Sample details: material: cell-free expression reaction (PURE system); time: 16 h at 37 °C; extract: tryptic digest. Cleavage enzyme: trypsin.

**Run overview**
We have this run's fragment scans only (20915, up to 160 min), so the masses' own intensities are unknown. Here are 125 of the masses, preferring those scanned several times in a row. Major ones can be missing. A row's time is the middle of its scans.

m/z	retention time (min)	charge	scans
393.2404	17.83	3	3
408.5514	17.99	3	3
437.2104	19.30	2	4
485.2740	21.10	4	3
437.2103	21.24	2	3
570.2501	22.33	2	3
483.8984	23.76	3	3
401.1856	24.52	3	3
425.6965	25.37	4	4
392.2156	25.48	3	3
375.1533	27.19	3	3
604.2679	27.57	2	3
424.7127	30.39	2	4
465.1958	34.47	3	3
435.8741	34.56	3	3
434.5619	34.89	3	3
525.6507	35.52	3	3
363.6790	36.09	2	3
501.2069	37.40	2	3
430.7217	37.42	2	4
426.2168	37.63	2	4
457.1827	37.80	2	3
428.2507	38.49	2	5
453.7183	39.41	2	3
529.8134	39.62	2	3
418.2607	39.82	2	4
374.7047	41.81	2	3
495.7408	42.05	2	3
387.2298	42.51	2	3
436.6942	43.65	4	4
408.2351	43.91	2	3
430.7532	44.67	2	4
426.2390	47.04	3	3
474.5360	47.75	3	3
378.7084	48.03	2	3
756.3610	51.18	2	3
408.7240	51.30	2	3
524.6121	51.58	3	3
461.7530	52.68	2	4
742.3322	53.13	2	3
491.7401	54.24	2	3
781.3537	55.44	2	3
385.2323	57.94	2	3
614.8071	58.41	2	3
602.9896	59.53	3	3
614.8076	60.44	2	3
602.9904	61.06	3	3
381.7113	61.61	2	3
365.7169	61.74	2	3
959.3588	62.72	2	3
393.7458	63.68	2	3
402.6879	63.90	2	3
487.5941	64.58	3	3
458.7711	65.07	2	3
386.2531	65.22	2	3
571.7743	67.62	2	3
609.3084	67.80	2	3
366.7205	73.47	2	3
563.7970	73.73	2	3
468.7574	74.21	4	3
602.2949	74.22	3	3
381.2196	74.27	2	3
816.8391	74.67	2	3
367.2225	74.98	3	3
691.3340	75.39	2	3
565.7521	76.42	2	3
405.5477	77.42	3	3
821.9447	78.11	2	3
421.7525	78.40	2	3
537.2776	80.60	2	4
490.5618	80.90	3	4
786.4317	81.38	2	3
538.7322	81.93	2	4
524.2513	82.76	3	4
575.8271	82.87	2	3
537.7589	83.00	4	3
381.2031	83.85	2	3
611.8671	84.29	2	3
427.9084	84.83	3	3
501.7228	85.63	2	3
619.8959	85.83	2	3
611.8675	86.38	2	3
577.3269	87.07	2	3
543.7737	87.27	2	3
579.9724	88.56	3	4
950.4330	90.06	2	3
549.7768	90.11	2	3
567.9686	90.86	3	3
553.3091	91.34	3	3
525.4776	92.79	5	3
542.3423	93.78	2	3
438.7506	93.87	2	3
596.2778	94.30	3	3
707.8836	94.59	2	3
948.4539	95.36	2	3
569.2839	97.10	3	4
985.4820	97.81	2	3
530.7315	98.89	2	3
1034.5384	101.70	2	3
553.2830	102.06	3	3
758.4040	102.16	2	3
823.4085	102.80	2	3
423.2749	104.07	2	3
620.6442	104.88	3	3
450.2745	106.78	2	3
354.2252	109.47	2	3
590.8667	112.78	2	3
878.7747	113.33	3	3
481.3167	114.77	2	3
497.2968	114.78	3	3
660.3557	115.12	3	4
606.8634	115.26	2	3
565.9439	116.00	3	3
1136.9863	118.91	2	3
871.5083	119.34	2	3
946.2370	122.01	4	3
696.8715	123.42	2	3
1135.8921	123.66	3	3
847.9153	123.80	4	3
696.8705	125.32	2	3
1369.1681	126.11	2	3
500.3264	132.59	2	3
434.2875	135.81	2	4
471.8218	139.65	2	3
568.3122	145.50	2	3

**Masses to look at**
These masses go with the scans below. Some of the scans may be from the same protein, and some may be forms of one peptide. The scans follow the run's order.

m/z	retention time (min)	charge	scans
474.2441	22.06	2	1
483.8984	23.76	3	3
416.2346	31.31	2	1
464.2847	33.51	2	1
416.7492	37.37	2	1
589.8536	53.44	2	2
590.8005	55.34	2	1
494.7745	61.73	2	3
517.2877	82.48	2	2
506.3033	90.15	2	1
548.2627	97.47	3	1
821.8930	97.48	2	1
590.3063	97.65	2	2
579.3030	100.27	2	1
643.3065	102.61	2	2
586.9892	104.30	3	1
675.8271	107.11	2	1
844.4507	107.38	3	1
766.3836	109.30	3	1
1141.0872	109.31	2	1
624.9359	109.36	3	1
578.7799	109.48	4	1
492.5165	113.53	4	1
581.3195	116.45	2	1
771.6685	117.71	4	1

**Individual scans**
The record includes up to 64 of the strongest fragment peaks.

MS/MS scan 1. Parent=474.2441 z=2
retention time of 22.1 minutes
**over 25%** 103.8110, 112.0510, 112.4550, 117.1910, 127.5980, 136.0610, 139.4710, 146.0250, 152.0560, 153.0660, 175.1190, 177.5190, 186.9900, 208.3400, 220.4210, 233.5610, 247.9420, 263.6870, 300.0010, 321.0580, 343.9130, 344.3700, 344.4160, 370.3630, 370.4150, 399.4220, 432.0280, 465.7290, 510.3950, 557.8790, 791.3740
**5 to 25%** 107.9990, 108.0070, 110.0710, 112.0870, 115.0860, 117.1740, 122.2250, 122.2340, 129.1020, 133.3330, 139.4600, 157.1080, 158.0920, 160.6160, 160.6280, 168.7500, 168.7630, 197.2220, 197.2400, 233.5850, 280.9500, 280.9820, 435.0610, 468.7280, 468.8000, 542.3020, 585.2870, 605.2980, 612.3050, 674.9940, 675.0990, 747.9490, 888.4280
Shortlist:
  RWNQSTR (very likely)
Protein: CDP-diacylglycerol--glycerol-3-phosphate 3-phosphatidyltransferase (pgsA, P0ABG0, Escherichia coli)
Labelled peaks: 112.0870 imm. R-NH3, 157.1080 y1-H2O, 158.0920 y1-NH3, 175.1190 y1, 465.7290 precursor-NH3^2, 585.2870 b4, 605.2980 y5, 791.3740 y6

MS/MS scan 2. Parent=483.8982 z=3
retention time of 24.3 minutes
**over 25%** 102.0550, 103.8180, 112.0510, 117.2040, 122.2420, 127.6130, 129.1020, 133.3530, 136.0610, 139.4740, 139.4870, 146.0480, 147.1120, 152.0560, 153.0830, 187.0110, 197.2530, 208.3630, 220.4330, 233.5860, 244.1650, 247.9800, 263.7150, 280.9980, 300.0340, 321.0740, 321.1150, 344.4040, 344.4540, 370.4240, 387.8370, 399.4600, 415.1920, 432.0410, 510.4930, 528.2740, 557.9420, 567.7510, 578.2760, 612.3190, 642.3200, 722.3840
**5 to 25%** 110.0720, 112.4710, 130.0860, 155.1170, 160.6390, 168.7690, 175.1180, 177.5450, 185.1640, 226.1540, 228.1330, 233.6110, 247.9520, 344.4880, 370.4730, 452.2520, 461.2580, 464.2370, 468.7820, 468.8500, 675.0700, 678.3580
Shortlist:
  REELNETNSETK (very likely)
Protein: DNA-directed RNA polymerase subunit beta' (rpoC, P0A8T8, Escherichia coli)
Labelled peaks: 102.0550 imm. E, 129.1020 y1-H2O, 130.0860 y1-NH3, 147.1120 y1, 415.1920 b3, 464.2370 y4, 528.2740 b4, 578.2760 y5, 642.3200 b5

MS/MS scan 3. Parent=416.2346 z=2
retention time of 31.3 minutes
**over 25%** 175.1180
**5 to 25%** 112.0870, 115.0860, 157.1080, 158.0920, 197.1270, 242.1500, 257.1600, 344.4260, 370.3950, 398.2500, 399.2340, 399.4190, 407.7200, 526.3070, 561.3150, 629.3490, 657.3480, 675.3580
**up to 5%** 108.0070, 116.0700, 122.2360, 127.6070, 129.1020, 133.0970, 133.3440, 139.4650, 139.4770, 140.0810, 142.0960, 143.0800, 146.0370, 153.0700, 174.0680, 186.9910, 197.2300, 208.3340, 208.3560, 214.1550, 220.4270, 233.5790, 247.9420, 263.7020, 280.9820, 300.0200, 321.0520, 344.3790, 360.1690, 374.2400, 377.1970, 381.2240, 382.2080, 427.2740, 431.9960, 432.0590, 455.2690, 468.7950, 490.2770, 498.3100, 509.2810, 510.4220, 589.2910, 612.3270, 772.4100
Shortlist:
  RNALAMR (near certain)
Protein: Small ribosomal subunit protein uS7 (rpsG, P02359, Escherichia coli)
Labelled peaks: 112.0870 imm. R-NH3, 157.1080 y1-H2O, 158.0920 y1-NH3, 175.1180 y1, 360.1690 y3-NH3, 377.1970 y3, 407.7200 precursor-NH3^2, 427.2740 a4, 455.2690 b4, 490.2770 y4, 498.3100 a5, 509.2810 b5-NH3, 526.3070 b5, 561.3150 y5, 629.3490 a6, 657.3480 b6, 675.3580 y6

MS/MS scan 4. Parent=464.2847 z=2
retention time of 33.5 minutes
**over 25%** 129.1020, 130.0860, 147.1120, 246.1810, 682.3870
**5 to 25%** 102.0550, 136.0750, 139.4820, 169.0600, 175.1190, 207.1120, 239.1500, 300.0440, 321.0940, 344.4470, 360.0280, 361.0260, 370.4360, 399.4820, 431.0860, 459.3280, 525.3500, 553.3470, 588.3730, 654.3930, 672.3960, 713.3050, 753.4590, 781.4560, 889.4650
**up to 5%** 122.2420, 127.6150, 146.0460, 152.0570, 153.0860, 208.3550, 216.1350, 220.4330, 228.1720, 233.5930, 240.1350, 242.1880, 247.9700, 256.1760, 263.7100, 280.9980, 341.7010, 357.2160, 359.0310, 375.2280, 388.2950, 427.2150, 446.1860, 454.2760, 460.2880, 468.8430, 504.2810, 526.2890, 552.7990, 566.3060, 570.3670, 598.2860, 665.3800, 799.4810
Shortlist:
  VRPTVEVK (near certain)
Protein: Small ribosomal subunit protein uS7 (rpsG, P02359, Escherichia coli)
Labelled peaks: 102.0550 imm. E, 129.1020 y1-H2O, 130.0860 y1-NH3, 147.1120 y1, 228.1720 y2-H2O, 239.1500 b2-NH3, 246.1810 y2, 256.1760 b2, 341.7010 b6^2, 357.2160 y3-H2O, 375.2280 y3, 427.2150 int. PTVE, 454.2760 b4, 525.3500 a5, 526.2890 int. PTVEV, 553.3470 b5, 654.3930 y6-H2O, 672.3960 y6, 682.3870 b6, 753.4590 a7, 781.4560 b7

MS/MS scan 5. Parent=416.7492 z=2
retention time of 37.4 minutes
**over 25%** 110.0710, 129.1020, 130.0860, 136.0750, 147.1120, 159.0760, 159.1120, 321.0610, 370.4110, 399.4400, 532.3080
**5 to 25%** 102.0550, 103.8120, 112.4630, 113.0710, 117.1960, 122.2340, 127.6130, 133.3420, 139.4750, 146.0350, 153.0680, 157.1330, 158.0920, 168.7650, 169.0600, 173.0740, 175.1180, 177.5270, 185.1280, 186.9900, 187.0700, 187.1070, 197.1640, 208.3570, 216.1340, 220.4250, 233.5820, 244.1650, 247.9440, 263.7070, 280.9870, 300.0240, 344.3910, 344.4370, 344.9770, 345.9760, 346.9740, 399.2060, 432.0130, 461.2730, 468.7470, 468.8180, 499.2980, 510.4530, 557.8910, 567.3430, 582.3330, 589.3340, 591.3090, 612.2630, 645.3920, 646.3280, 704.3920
Shortlist:
  KILPDPK and a sodium ion in place of a proton (+21.982 Da), position not fixed by the fragments (toss-up)
Protein: Small ribosomal subunit protein uS7 (rpsG, P02359, Escherichia coli), if the peptide is right
Labelled peaks: 129.1020 y1-H2O, 130.0860 y1-NH3, 147.1120 y1, 244.1650 y2, 589.3340 b5, 591.3090 y5, 704.3920 y6

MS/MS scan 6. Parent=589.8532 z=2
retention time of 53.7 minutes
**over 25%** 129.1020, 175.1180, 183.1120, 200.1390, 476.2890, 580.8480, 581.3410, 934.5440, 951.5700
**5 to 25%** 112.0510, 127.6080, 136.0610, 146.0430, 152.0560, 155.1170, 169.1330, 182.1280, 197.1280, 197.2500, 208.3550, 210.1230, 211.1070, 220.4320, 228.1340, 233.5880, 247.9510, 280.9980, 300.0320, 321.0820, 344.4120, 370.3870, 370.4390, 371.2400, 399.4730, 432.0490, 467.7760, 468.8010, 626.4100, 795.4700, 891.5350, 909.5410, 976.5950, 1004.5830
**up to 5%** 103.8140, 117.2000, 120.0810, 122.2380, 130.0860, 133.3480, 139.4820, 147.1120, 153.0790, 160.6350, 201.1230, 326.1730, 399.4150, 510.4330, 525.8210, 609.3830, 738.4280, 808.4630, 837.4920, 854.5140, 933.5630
Shortlist:
  QVPVEVRPVR (near certain)
Protein: Small ribosomal subunit protein uS7 (rpsG, P02359, Escherichia coli)
Labelled peaks: 169.1330 int. VP-CO, 175.1180 y1, 197.1280 int. VP, 200.1390 a2, 210.1230 b2-H2O, 211.1070 b2-NH3, 228.1340 b2, 371.2400 y3, 467.7760 y8-NH3^2, 476.2890 y8^2, 525.8210 y9^2, 580.8480 precursor-H2O^2, 581.3410 precursor-NH3^2, 609.3830 y5-NH3, 626.4100 y5, 738.4280 y6-NH3, 808.4630 b7, 837.4920 y7-NH3, 854.5140 y7, 933.5630 y8-H2O, 934.5440 y8-NH3, 951.5700 y8, 976.5950 a9, 1004.5830 b9

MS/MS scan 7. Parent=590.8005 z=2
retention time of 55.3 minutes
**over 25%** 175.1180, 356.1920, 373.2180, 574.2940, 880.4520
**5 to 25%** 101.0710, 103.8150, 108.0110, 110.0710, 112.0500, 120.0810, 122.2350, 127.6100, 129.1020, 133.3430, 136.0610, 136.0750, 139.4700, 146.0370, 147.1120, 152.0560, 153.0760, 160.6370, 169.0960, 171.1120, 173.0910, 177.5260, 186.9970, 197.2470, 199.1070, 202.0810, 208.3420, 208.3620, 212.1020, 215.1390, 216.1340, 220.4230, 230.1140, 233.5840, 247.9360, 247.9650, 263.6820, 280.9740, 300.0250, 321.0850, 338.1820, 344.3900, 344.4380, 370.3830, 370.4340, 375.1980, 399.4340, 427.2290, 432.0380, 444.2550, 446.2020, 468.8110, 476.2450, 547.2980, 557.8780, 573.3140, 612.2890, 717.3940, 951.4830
Shortlist:
  GATAYQITEAR (near certain)
Protein: Uncharacterized protein YhcN (yhcN, P64614, Escherichia coli)
Labelled peaks: 101.0710 a2, 136.0750 imm. Y, 175.1180 y1, 212.1020 b3-H2O, 230.1140 b3, 375.1980 y3, 446.2020 b5-H2O, 476.2450 y4, 717.3940 y6, 880.4520 y7, 951.4830 y8

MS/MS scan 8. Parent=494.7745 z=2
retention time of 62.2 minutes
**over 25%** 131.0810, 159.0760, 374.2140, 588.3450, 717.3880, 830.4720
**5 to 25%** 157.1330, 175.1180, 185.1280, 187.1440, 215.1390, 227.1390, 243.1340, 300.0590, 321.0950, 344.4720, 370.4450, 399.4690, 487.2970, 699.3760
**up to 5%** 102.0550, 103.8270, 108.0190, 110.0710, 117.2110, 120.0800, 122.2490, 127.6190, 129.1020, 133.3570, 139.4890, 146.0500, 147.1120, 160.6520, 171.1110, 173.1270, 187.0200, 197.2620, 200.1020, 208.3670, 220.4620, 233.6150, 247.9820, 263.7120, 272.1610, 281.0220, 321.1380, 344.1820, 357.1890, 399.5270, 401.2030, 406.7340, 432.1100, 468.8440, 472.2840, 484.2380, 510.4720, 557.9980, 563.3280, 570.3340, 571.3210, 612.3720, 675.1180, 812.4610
Shortlist:
  SALETLAQR (near certain)
Protein: Small ribosomal subunit protein uS7 (rpsG, P02359, Escherichia coli)
Labelled peaks: 102.0550 imm. E, 131.0810 a2, 157.1330 int. AL-CO, 159.0760 b2, 175.1180 y1, 185.1280 int. AL, 187.1440 int. TL-CO, 200.1020 int. AQ, 215.1390 int. TL, 243.1340 int. LE, 272.1610 b3, 344.1820 int. LET, 357.1890 y3-NH3, 374.2140 y3, 401.2030 b4, 406.7340 y7-H2O^2, 484.2380 b5-H2O, 487.2970 y4, 570.3340 y5-H2O, 571.3210 y5-NH3, 588.3450 y5, 699.3760 y6-H2O, 717.3880 y6, 812.4610 y7-H2O, 830.4720 y7

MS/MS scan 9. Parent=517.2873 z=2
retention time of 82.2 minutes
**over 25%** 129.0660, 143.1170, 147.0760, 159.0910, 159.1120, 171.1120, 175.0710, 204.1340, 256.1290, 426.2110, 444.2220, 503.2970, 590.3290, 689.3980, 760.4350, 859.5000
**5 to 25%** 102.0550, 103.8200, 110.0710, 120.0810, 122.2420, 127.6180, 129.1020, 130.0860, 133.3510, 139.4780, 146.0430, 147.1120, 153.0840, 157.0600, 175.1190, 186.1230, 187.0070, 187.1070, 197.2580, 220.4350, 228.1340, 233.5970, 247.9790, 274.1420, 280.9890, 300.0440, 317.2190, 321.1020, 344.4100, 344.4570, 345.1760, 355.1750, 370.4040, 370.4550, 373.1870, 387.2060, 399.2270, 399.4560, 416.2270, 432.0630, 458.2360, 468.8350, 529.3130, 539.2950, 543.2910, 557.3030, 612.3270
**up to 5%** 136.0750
Shortlist:
  SSVAVSWIGK (near certain)
Protein: CDP-diacylglycerol--glycerol-3-phosphate 3-phosphatidyltransferase (pgsA, P0ABG0, Escherichia coli)
Labelled peaks: 129.1020 y1-H2O, 130.0860 y1-NH3, 143.1170 int. VA-CO, 147.0760 a2, 147.1120 y1, 157.0600 b2-H2O, 159.0910 imm. W, 171.1120 int. VA, 175.0710 b2, 186.1230 y2-H2O, 187.1070 y2-NH3, 204.1340 y2, 256.1290 b3-H2O, 274.1420 b3, 317.2190 y3, 345.1760 b4, 355.1750 int. VSW-H2O, 373.1870 int. VSW, 444.2220 int. AVSW, 503.2970 y4, 590.3290 y5, 689.3980 y6, 760.4350 y7, 859.5000 y8

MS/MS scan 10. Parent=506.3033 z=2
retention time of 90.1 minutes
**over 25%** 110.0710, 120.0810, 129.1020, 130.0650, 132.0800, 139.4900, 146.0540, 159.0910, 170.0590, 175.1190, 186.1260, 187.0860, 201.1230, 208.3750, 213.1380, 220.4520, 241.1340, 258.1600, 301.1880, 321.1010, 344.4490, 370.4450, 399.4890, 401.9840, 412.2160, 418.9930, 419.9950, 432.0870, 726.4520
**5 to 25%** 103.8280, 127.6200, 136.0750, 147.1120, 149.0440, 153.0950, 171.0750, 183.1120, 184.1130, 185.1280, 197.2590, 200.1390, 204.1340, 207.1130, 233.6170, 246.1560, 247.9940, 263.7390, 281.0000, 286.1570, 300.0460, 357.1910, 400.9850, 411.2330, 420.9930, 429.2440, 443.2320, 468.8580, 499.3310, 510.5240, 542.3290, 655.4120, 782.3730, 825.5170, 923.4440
Shortlist:
  WVALIQPGK (near certain)
Protein: Large ribosomal subunit protein uL16 (rplP, P0ADY9, Escherichia coli)
Labelled peaks: 129.1020 y1-H2O, 147.1120 y1, 159.0910 imm. W, 204.1340 y2, 258.1600 a2, 286.1570 b2, 301.1880 y3, 357.1910 b3, 411.2330 y4-H2O, 412.2160 y4-NH3, 429.2440 y4, 542.3290 y5, 655.4120 y6, 726.4520 y7, 825.5170 y8

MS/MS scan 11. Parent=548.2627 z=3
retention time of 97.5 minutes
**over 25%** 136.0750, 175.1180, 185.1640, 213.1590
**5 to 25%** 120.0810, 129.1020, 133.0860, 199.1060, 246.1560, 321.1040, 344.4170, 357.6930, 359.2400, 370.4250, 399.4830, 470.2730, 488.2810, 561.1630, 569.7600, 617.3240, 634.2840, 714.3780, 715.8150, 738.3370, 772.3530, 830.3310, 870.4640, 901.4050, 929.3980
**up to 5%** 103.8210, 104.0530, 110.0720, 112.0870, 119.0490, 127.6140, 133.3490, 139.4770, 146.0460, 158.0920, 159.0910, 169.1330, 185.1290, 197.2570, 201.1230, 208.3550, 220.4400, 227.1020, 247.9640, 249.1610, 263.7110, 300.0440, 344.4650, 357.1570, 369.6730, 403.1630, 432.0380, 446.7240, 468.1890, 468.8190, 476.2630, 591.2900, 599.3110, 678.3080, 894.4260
Shortlist:
  VLYEMDGVPEELAR + a sodium ion in place of a proton (+21.982 Da) (site open) (very likely)
Protein: Large ribosomal subunit protein uL16 (rplP, P0ADY9, Escherichia coli)
Labelled peaks: 104.0530 imm. M, 112.0870 imm. R-NH3, 136.0750 imm. Y, 158.0920 y1-NH3, 175.1180 y1, 185.1290 int. LA, 185.1640 a2, 199.1060 int. PE-CO, 213.1590 b2, 227.1020 int. PE, 246.1560 y2, 357.6930 y6^2, 359.2400 y3, 470.2730 y4-H2O, 488.2810 y4, 561.1630 int. YEMD[Cation:Na], 569.7600 y10^2, 599.3110 y5-H2O, 617.3240 y5, 634.2840 y11^2, 714.3780 y6, 715.8150 y12^2, 772.3530 y13^2, 830.3310 b7, 870.4640 y8, 901.4050 a8, 929.3980 b8

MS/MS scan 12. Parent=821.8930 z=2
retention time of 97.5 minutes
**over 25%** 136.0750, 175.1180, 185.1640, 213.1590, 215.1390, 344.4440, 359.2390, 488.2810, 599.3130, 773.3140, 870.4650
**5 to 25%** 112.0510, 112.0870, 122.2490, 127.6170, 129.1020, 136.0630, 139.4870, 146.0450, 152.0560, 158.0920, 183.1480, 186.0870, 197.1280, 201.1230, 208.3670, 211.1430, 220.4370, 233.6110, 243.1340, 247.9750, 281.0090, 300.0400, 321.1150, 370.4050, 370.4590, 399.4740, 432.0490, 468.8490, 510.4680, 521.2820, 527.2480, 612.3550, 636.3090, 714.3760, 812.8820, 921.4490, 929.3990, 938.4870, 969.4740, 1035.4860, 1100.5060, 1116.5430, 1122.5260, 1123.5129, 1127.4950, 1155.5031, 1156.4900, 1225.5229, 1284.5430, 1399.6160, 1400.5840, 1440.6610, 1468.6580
The same neutral mass as scan 11, at another charge and at about the same time. A modification may sit on another residue here, which would move the fragments between the two sites. Recurring here: scan 11's b2, b8, y1, y3, y4, y6 and y8.
Shortlist:
  VLYEMDGVPEELAR, carrying a sodium ion in place of a proton (+21.982 Da) at an undetermined site (very likely)
Protein: Large ribosomal subunit protein uL16 (rplP, P0ADY9, Escherichia coli)
Labelled peaks: 112.0870 imm. R-NH3, 136.0750 imm. Y, 158.0920 y1-NH3, 175.1180 y1, 185.1640 a2, 197.1280 int. VP, 213.1590 b2, 215.1390 int. EL-CO, 243.1340 int. EL, 359.2390 y3, 488.2810 y4, 527.2480 b4, 599.3130 y5-H2O, 714.3760 y6, 773.3140 b6, 812.8820 precursor-H2O^2, 870.4650 y8, 929.3990 b8, 1116.5430 y10, 1127.4950 a10, 1155.5031 b10, 1284.5430 b11, 1440.6610 a13, 1468.6580 b13

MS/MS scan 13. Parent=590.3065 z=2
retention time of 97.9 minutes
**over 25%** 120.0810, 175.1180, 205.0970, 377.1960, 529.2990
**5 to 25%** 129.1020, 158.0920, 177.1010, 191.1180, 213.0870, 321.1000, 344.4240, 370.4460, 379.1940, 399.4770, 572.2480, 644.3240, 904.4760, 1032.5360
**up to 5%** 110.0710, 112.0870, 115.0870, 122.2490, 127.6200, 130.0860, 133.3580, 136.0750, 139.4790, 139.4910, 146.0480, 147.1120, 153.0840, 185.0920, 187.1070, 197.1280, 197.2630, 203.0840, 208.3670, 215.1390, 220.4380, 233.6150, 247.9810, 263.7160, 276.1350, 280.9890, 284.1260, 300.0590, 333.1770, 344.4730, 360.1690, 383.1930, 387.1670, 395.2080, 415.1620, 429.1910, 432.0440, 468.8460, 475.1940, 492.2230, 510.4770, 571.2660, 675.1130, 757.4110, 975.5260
Shortlist:
  FGAFLDPVADK (near certain)
Protein: CDP-diacylglycerol--glycerol-3-phosphate 3-phosphatidyltransferase (pgsA, P0ABG0, Escherichia coli)
Labelled peaks: 120.0810 imm. F, 129.1020 y1-H2O, 130.0860 y1-NH3, 147.1120 y1, 177.1010 a2, 205.0970 b2, 276.1350 b3, 333.1770 y3, 383.1930 int. DPVA, 529.2990 y5, 644.3240 y6, 757.4110 y7, 904.4760 y8, 975.5260 y9, 1032.5360 y10

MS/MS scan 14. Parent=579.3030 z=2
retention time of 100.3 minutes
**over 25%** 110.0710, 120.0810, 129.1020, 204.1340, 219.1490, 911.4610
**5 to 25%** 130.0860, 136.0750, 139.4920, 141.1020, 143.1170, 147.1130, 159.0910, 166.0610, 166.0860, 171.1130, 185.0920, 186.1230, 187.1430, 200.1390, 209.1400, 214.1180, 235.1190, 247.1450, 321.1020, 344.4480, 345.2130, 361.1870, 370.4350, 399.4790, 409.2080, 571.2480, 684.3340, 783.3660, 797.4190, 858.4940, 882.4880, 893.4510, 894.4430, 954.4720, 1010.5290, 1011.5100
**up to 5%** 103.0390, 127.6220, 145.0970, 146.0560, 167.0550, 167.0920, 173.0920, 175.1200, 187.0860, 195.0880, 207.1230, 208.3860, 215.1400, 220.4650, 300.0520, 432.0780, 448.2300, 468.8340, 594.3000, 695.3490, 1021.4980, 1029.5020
Shortlist:
  FVNILMVDGK with a sodium ion in place of a proton (+21.982 Da) (unlocalised) (very likely)
Protein: Small ribosomal subunit protein uS7 (rpsG, P02359, Escherichia coli)
Labelled peaks: 120.0810 imm. F, 129.1020 y1-H2O, 130.0860 y1-NH3, 147.1130 y1, 186.1230 y2-H2O, 204.1340 y2, 214.1180 int. VN, 219.1490 a2, 247.1450 b2, 361.1870 b3, 571.2480 y5, 684.3340 y6, 797.4190 y7, 893.4510 y8-H2O, 894.4430 y8-NH3, 911.4610 y8, 954.4720 b8, 1010.5290 y9

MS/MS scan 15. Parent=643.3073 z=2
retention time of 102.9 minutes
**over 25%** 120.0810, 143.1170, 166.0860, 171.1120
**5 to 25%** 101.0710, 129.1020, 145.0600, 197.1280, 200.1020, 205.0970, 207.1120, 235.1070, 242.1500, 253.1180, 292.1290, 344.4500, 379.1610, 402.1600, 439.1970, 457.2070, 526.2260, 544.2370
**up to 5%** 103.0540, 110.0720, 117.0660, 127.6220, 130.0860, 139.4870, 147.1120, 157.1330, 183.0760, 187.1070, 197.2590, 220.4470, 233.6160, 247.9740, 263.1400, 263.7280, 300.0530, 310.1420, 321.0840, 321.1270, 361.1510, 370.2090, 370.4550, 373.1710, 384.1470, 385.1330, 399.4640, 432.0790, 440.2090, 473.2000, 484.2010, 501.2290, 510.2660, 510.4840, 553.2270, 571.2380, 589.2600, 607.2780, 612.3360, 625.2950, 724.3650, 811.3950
Shortlist:
  GLAQGTDVSFGSF (near certain)
Protein: Large ribosomal subunit protein uL16 (rplP, P0ADY9, Escherichia coli)
Labelled peaks: 101.0710 imm. Q, 117.0660 int. GS-CO, 120.0810 imm. F, 143.1170 a2, 145.0600 int. GS, 166.0860 y1, 171.1120 b2, 187.1070 int. VS, 200.1020 int. AQ, 205.0970 int. FG, 235.1070 y2-H2O, 242.1500 b3, 253.1180 y2, 292.1290 y3-H2O, 310.1420 y3, 370.2090 b4, 373.1710 int. GTDV, 379.1610 int. SFGS, 402.1600 int. QGTD, 439.1970 y4-H2O, 457.2070 y4, 510.2660 b6-H2O, 526.2260 y5-H2O, 544.2370 y5, 625.2950 b7-H2O, 724.3650 b8-H2O, 811.3950 b9-H2O

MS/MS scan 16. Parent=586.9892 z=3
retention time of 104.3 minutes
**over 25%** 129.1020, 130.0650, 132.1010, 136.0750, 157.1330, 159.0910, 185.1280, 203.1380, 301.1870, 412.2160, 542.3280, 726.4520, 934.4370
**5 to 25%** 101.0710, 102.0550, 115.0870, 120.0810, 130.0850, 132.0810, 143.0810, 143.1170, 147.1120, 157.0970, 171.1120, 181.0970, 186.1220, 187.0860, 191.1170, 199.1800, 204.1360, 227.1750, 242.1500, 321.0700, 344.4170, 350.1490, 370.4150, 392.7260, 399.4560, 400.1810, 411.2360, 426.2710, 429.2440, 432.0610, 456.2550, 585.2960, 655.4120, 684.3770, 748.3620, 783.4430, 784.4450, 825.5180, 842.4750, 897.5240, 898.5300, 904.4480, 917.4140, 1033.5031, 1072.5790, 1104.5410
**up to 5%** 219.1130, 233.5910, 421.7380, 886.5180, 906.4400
Compared with scan 10, this peptide measures about 747.35 Da heavier. The peaks in common include that scan's y1, y2, y3, y4, y5, y6, y7 and y8. Shifted by that mass: that scan's b2 to 1033.5031 (b9 here), b3 to 1104.5410 (b10 here).
Shortlist:
  GKGNVEYWVALIQPGK (near certain)
Protein: Large ribosomal subunit protein uL16 (rplP, P0ADY9, Escherichia coli)
Labelled peaks: 101.0710 imm. Q, 102.0550 imm. E, 129.1020 y1-H2O, 130.0850 y1-NH3, 136.0750 imm. Y, 143.1170 int. VA-CO, 147.1120 y1, 157.1330 int. AL-CO, 159.0910 imm. W, 171.1120 int. VA, 185.1280 int. AL, 186.1220 b2, 199.1800 int. LI-CO, 204.1360 y2, 227.1750 int. LI, 242.1500 int. IQ, 301.1870 y3, 350.1490 int. YW, 400.1810 int. GNVE, 411.2360 y4-H2O, 412.2160 y4-NH3, 426.2710 int. ALIQ, 429.2440 y4, 456.2550 b5, 542.3280 y5, 585.2960 b6, 655.4120 y6, 726.4520 y7, 748.3620 b7, 825.5180 y8, 906.4400 a8, 917.4140 b8-NH3, 934.4370 b8, 1033.5031 b9, 1104.5410 b10

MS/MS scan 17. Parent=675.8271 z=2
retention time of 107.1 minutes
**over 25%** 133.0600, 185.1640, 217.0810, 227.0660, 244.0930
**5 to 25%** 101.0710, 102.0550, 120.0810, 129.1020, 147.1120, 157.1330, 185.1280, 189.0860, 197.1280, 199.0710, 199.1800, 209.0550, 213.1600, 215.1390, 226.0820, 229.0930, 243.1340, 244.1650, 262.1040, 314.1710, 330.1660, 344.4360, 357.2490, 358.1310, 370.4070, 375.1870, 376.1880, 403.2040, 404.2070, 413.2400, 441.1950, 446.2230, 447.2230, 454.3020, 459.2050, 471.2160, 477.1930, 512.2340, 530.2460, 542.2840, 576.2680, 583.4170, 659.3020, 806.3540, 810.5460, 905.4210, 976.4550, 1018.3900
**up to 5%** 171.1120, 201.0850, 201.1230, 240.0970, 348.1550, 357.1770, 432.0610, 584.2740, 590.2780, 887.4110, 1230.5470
Shortlist:
  SELEAFEVALEN (near certain)
Protein: Small ribosomal subunit protein uS7 (rpsG, P02359, Escherichia coli)
Labelled peaks: 102.0550 imm. E, 120.0810 imm. F, 133.0600 y1, 157.1330 int. AL-CO, 171.1120 int. VA, 185.1280 int. AL, 189.0860 a2, 199.0710 b2-H2O, 201.0850 int. EA, 215.1390 int. EL-CO, 217.0810 b2, 243.1340 int. EL, 244.0930 y2-H2O, 262.1040 y2, 314.1710 int. LEA, 330.1660 b3, 348.1550 int. EAF, 357.1770 y3-H2O, 375.1870 y3, 376.1880 int. FEV, 413.2400 int. EVAL, 441.1950 b4-H2O, 446.2230 y4, 447.2230 int. AFEV, 459.2050 b4, 477.1930 int. EAFE, 512.2340 b5-H2O, 530.2460 b5, 659.3020 b6-H2O, 806.3540 b7, 887.4110 b8-H2O, 905.4210 b8, 976.4550 b9

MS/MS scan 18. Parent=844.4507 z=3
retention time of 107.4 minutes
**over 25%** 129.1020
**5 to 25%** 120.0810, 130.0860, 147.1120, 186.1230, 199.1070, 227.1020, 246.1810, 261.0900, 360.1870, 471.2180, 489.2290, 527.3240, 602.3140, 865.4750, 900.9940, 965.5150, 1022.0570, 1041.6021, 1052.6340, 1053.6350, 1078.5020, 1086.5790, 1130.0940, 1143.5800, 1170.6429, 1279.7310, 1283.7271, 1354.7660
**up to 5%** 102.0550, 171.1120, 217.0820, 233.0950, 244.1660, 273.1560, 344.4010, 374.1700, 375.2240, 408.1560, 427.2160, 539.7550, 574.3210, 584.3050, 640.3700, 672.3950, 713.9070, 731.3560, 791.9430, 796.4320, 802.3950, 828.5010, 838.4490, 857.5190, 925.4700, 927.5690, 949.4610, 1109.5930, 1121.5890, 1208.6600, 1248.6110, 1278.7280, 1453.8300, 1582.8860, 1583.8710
Compared with scan 4, the neutral mass is about 1603.78 Da heavier. Shared peaks include scan 4's y1, y2, y3 and y6. Shifted by that mass, divided by the ion's charge: that scan's b6^2 to 1143.5800 (b21^2 here).
Shortlist:
  SGKSELEAFEVALENVRPTVEVK (near certain)
Protein: Small ribosomal subunit protein uS7 (rpsG, P02359, Escherichia coli)
Labelled peaks: 102.0550 imm. E, 120.0810 imm. F, 129.1020 y1-H2O, 130.0860 y1-NH3, 147.1120 y1, 171.1120 int. VA, 186.1230 int. GK, 199.1070 int. PT, 217.0820 int. SE, 246.1810 y2, 273.1560 b3, 360.1870 b4, 375.2240 y3, 427.2160 int. PTVE, 471.2180 b5-H2O, 489.2290 b5, 539.7550 b10^2, 574.3210 a6, 584.3050 b6-H2O, 602.3140 b6, 672.3950 y6, 731.3560 b7, 791.9430 y14^2, 796.4320 y21^3, 802.3950 b8, 838.4490 precursor-H2O^3, 865.4750 y15^2, 900.9940 y16^2, 927.5690 y8, 949.4610 b9, 965.5150 y17^2, 1022.0570 y18^2, 1041.6021 y9, 1078.5020 b10, 1086.5790 y19^2, 1121.5890 y20-NH3^2, 1130.0940 y20^2, 1143.5800 b21^2, 1170.6429 y10, 1248.6110 b12, 1283.7271 y11, 1354.7660 y12, 1453.8300 y13, 1582.8860 y14

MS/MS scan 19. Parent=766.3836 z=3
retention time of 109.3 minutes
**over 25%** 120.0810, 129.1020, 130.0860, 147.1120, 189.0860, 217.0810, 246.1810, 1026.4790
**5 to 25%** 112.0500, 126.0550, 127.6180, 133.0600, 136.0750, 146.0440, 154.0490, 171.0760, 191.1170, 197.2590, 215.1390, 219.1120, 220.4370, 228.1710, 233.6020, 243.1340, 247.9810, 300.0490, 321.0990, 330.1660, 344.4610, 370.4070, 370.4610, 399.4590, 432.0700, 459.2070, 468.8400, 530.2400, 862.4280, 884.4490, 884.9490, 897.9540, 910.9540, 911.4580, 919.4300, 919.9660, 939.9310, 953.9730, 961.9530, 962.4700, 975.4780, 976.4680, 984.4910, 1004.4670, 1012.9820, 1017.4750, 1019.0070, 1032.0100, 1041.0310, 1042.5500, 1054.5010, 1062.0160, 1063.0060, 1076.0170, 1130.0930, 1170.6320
Shortlist:
  SELEAFEVALENVRPTVEVK with a calcium ion in place of two protons (+37.947 Da); the site is not settled (toss-up)
Protein: Small ribosomal subunit protein uS7 (rpsG, P02359, Escherichia coli), if the peptide is right
Labelled peaks: 120.0810 imm. F, 129.1020 y1-H2O, 130.0860 y1-NH3, 147.1120 y1, 189.0860 a2, 191.1170 int. AF-CO, 215.1390 int. EL-CO, 217.0810 b2, 219.1120 int. AF, 228.1710 y2-H2O, 243.1340 int. EL, 246.1810 y2, 330.1660 b3, 459.2070 b4, 530.2400 b5, 884.4490 y15^2, 884.9490 y15^2+i, 910.9540 y16-H2O^2, 911.4580 y16-NH3^2, 919.9660 y16^2, 961.9530 b17^2, 975.4780 y17-H2O^2, 984.4910 y17^2, 1017.4750 b18-H2O^2, 1026.4790 b18^2, 1032.0100 y18-H2O^2, 1041.0310 y18^2, 1076.0170 b19^2, 1170.6320 y10

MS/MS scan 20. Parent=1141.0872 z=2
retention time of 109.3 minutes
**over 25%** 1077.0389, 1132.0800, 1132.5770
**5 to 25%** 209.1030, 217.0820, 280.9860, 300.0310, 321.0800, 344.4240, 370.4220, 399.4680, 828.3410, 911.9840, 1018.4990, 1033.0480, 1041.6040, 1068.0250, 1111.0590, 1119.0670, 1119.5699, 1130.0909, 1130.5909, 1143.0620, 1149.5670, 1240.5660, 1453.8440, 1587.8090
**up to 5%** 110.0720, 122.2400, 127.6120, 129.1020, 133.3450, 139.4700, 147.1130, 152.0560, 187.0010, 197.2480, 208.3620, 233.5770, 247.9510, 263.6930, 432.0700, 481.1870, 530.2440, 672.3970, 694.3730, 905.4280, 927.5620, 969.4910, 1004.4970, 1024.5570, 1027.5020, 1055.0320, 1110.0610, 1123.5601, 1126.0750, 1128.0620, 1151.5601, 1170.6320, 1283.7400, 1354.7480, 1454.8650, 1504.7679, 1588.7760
Against scan 18, the neutral mass is about 250.17 Da lighter. Shared peaks include that scan's y1, y6, y8, y9, y10, y11, y12 and y13. Shifted by that mass, divided by the ion's charge: that scan's b7 to 481.1870 (b4 here), b10 to 828.3410 (b7 here), b21^2 to 1018.4990 (b18^2 here).
Shortlist:
  SELEAFEVALENVRPTVEVK plus a sodium ion in place of a proton (+21.982 Da), site not determined (very likely)
Protein: Small ribosomal subunit protein uS7 (rpsG, P02359, Escherichia coli)
Labelled peaks: 129.1020 y1-H2O, 147.1130 y1, 217.0820 b2, 481.1870 b4, 672.3970 y6, 828.3410 b7, 927.5620 y8, 1018.4990 b18^2, 1024.5570 y18-NH3^2, 1033.0480 y18^2, 1041.6040 y9, 1068.0250 b19^2, 1132.0800 precursor-H2O^2, 1132.5770 precursor-NH3^2, 1170.6320 y10, 1240.5660 b11, 1283.7400 y11, 1354.7480 y12, 1453.8440 y13

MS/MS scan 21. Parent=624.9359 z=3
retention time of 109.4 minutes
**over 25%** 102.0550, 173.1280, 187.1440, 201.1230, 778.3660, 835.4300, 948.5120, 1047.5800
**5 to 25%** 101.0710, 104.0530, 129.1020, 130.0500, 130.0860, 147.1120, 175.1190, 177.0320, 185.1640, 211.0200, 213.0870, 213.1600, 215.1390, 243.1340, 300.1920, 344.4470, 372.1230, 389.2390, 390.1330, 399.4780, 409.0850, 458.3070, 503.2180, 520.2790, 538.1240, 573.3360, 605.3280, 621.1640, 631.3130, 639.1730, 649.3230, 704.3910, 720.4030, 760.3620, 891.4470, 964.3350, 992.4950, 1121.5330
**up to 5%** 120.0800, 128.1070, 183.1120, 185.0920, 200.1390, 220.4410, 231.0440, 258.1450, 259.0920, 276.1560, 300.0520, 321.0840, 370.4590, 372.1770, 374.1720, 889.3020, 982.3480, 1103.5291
Shortlist:
  EC[Glutathione]TLETLEEMLEK (very likely)
Protein: DNA-binding protein H-NS (hns, P0ACG0, Escherichia coli)
Labelled peaks: 102.0550 a1, 104.0530 imm. M, 129.1020 y1-H2O, 130.0860 y1-NH3, 147.1120 y1, 258.1450 y2-H2O, 276.1560 y2, 372.1230 int. EEM-H2O, 372.1770 int. LEE, 374.1720 int. EML, 389.2390 y3, 390.1330 int. EEM, 503.2180 int. LEEM, 520.2790 y4, 538.1240 b2, 621.1640 b3-H2O, 631.3130 y5-H2O, 639.1730 b3, 649.3230 y5, 760.3620 y6-H2O, 778.3660 y6, 891.4470 y7, 964.3350 b6-H2O, 982.3480 b6, 992.4950 y8, 1103.5291 y9-H2O, 1121.5330 y9

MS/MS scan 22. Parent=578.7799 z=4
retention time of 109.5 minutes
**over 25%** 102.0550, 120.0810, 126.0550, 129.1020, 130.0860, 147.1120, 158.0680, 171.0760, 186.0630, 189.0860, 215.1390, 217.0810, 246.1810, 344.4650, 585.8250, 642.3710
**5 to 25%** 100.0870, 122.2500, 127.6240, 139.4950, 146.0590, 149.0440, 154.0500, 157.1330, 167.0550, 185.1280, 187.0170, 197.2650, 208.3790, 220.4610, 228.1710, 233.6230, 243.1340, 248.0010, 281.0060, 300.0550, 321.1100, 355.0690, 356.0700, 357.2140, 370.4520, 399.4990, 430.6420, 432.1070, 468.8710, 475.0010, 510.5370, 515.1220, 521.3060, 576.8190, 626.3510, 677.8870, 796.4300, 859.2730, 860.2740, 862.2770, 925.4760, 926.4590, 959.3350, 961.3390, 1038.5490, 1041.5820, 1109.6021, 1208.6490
Shortlist:
  SELEAFEVALENVRPTVEVK + an iron(III) ion in place of three protons (+52.911 Da) (site open) (toss-up)
Protein: Small ribosomal subunit protein uS7 (rpsG, P02359, Escherichia coli), if the peptide is right
Labelled peaks: 102.0550 imm. E, 120.0810 imm. F, 129.1020 y1-H2O, 130.0860 y1-NH3, 147.1120 y1, 189.0860 a2, 217.0810 b2, 228.1710 y2-H2O, 246.1810 y2, 357.2140 y3-H2O, 521.3060 y9^2, 576.8190 y10-H2O^2, 585.8250 y10^2, 642.3710 y11^2, 677.8870 y12^2, 859.2730 b7

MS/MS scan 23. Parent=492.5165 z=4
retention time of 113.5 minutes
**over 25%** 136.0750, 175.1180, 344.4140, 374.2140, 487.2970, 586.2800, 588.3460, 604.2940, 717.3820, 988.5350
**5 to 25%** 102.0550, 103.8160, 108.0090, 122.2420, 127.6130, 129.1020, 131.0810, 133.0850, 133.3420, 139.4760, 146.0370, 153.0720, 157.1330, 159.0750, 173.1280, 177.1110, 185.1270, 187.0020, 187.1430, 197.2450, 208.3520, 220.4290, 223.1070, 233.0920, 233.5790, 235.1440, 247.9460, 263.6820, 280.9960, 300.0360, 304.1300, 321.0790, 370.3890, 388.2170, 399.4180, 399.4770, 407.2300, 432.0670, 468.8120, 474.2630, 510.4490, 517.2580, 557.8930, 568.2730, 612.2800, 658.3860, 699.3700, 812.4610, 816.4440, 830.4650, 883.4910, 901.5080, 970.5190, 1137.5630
Against scan 8, the neutral mass is about 978.50 Da heavier. Shared peaks include that scan's y1, y3, y4, y5 and y7. Moved by the same mass: scan 8's b2 to 1137.5630 (b11 here).
Shortlist:
  KSTAESIVYSALETLAQR (near certain)
Protein: Small ribosomal subunit protein uS7 (rpsG, P02359, Escherichia coli)
Labelled peaks: 102.0550 imm. E, 131.0810 int. SA-CO, 136.0750 imm. Y, 157.1330 int. AL-CO, 159.0750 int. SA, 175.1180 y1, 185.1270 int. AL, 374.2140 y3, 388.2170 b4, 407.2300 y7-NH3^2, 487.2970 y4, 517.2580 b5, 586.2800 b6-H2O, 588.3460 y5, 604.2940 b6, 699.3700 b7-H2O, 717.3820 b7, 812.4610 y7-H2O, 816.4440 b8, 830.4650 y7, 883.4910 y8-H2O, 901.5080 y8, 970.5190 y9-H2O, 988.5350 y9, 1137.5630 b11

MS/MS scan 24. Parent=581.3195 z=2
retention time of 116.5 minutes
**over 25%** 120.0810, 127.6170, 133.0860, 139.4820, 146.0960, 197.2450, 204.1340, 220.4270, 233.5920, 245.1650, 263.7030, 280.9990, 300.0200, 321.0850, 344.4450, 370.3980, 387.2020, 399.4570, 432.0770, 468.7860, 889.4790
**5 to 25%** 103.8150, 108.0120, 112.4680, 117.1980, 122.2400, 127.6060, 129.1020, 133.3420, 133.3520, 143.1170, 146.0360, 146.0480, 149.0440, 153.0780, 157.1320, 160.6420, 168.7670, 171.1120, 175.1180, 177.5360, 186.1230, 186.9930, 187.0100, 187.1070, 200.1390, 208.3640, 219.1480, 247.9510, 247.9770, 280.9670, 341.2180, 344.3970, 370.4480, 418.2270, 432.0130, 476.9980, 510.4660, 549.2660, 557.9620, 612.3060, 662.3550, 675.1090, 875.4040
Shortlist:
  [Delta:H(2)C(2)]-FVNILMVDGK (very likely)
Protein: Small ribosomal subunit protein uS7 (rpsG, P02359, Escherichia coli)
Labelled peaks: 120.0810 imm. F, 129.1020 y1-H2O, 146.0960 a1, 186.1230 y2-H2O, 187.1070 y2-NH3, 204.1340 y2, 245.1650 a2, 341.2180 int. NIL, 387.2020 b3, 418.2270 y4, 549.2660 y5, 662.3550 y6, 889.4790 y8

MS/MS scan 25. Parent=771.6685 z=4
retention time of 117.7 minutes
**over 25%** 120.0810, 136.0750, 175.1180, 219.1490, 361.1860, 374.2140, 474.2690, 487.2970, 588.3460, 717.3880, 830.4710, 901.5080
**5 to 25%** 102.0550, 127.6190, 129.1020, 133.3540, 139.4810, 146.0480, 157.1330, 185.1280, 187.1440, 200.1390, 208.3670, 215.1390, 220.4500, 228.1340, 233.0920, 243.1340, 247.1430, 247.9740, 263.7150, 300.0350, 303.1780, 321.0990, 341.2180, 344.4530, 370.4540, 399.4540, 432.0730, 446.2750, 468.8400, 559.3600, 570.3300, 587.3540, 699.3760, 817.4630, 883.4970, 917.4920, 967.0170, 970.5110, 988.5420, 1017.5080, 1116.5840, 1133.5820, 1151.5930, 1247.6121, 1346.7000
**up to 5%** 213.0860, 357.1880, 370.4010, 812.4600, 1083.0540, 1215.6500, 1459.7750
Compared with scan 23, this peptide measures about 1116.61 Da heavier. The peaks in common include that scan's y1, y3, y4, y5, y7, y8 and y9.
Shortlist:
  FVNILMVDGKKSTAESIVYSALETLAQR (near certain)
Protein: Small ribosomal subunit protein uS7 (rpsG, P02359, Escherichia coli)
Labelled peaks: 102.0550 imm. E, 120.0810 imm. F, 136.0750 imm. Y, 157.1330 int. AL-CO, 175.1180 y1, 185.1280 int. AL, 187.1440 int. TL-CO, 200.1390 int. NI-CO, 215.1390 int. TL, 219.1490 a2, 228.1340 int. NI, 243.1340 int. LE, 247.1430 b2, 303.1780 y2, 341.2180 int. NIL, 357.1880 y3-NH3, 361.1860 b3, 374.2140 y3, 446.2750 a4, 474.2690 b4, 487.2970 y4, 559.3600 a5, 570.3300 b5-NH3, 587.3540 b5, 588.3460 y5, 699.3760 b19^3, 717.3880 y6, 812.4600 y7-H2O, 817.4630 b7, 830.4710 y7, 883.4970 y8-H2O, 901.5080 y8, 917.4920 b17^2, 967.0170 b18^2, 970.5110 b27^3, 988.5420 y9, 1083.0540 b20-H2O^2, 1133.5820 y10-H2O, 1151.5930 y10, 1346.7000 b25-H2O^2, 1459.7750 y27-H2O^2

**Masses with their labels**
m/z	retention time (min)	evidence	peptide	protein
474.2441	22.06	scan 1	RWNQSTR	pgsA
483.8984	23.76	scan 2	REELNETNSETK	rpoC
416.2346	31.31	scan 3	RNALAMR	rpsG
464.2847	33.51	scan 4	VRPTVEVK	rpsG
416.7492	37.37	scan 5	KILPDPK plus a sodium ion in place of a proton (+21.982 Da), site not determined (only a guess)	rpsG, if the peptide is right
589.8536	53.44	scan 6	QVPVEVRPVR	rpsG
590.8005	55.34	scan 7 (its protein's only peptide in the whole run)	GATAYQITEAR	yhcN (rests on one peptide)
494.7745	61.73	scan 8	SALETLAQR	rpsG
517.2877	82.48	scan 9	SSVAVSWIGK	pgsA
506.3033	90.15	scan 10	WVALIQPGK	rplP
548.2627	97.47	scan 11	VLYEMDGVPEELAR with a sodium ion in place of a proton (+21.982 Da); the site is not settled	rplP
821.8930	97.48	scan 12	VLYEMDGVPEELAR plus a sodium ion in place of a proton (+21.982 Da), site not determined	rplP
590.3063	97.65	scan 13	FGAFLDPVADK	pgsA
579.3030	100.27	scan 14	FVNILMVDGK with a sodium ion in place of a proton (+21.982 Da); the site is not settled	rpsG
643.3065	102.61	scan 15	GLAQGTDVSFGSF	rplP
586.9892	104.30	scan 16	GKGNVEYWVALIQPGK	rplP
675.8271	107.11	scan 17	SELEAFEVALEN	rpsG
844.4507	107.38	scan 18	SGKSELEAFEVALENVRPTVEVK	rpsG
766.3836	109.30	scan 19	SELEAFEVALENVRPTVEVK, carrying a calcium ion in place of two protons (+37.947 Da) at an undetermined site (only a guess)	rpsG, if the peptide is right
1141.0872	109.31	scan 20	SELEAFEVALENVRPTVEVK and a sodium ion in place of a proton (+21.982 Da), position not fixed by the fragments	rpsG
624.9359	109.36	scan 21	EC[Glutathione]TLETLEEMLEK	hns
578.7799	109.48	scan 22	SELEAFEVALENVRPTVEVK with an iron(III) ion in place of three protons (+52.911 Da); the site is not settled (only a guess)	rpsG, if the peptide is right
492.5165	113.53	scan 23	KSTAESIVYSALETLAQR	rpsG
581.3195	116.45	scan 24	[Delta:H(2)C(2)]-FVNILMVDGK	rpsG
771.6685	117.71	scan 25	FVNILMVDGKKSTAESIVYSALETLAQR	rpsG

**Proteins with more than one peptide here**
- Scans 1, 9 and 13: 3 peptides of CDP-diacylglycerol--glycerol-3-phosphate 3-phosphatidyltransferase (pgsA, P0ABG0, Escherichia coli). These scans cover residues 55-72 and 119-128 of its 182 residues.
- Scans 3, 4, 6, 8, 14, 17, 18, 20, 23, 24 and 25: 10 peptides of Small ribosomal subunit protein uS7 (rpsG, P02359, Escherichia coli). These scans cover residues 26-76 and 86-102 of its 179 residues. Scans 5, 19 and 22 may belong here too.
- Scans 10, 11, 12, 15 and 16: 4 peptides of Large ribosomal subunit protein uL16 (rplP, P0ADY9, Escherichia coli). These scans cover residues 19-31 and 85-114 of its 136 residues.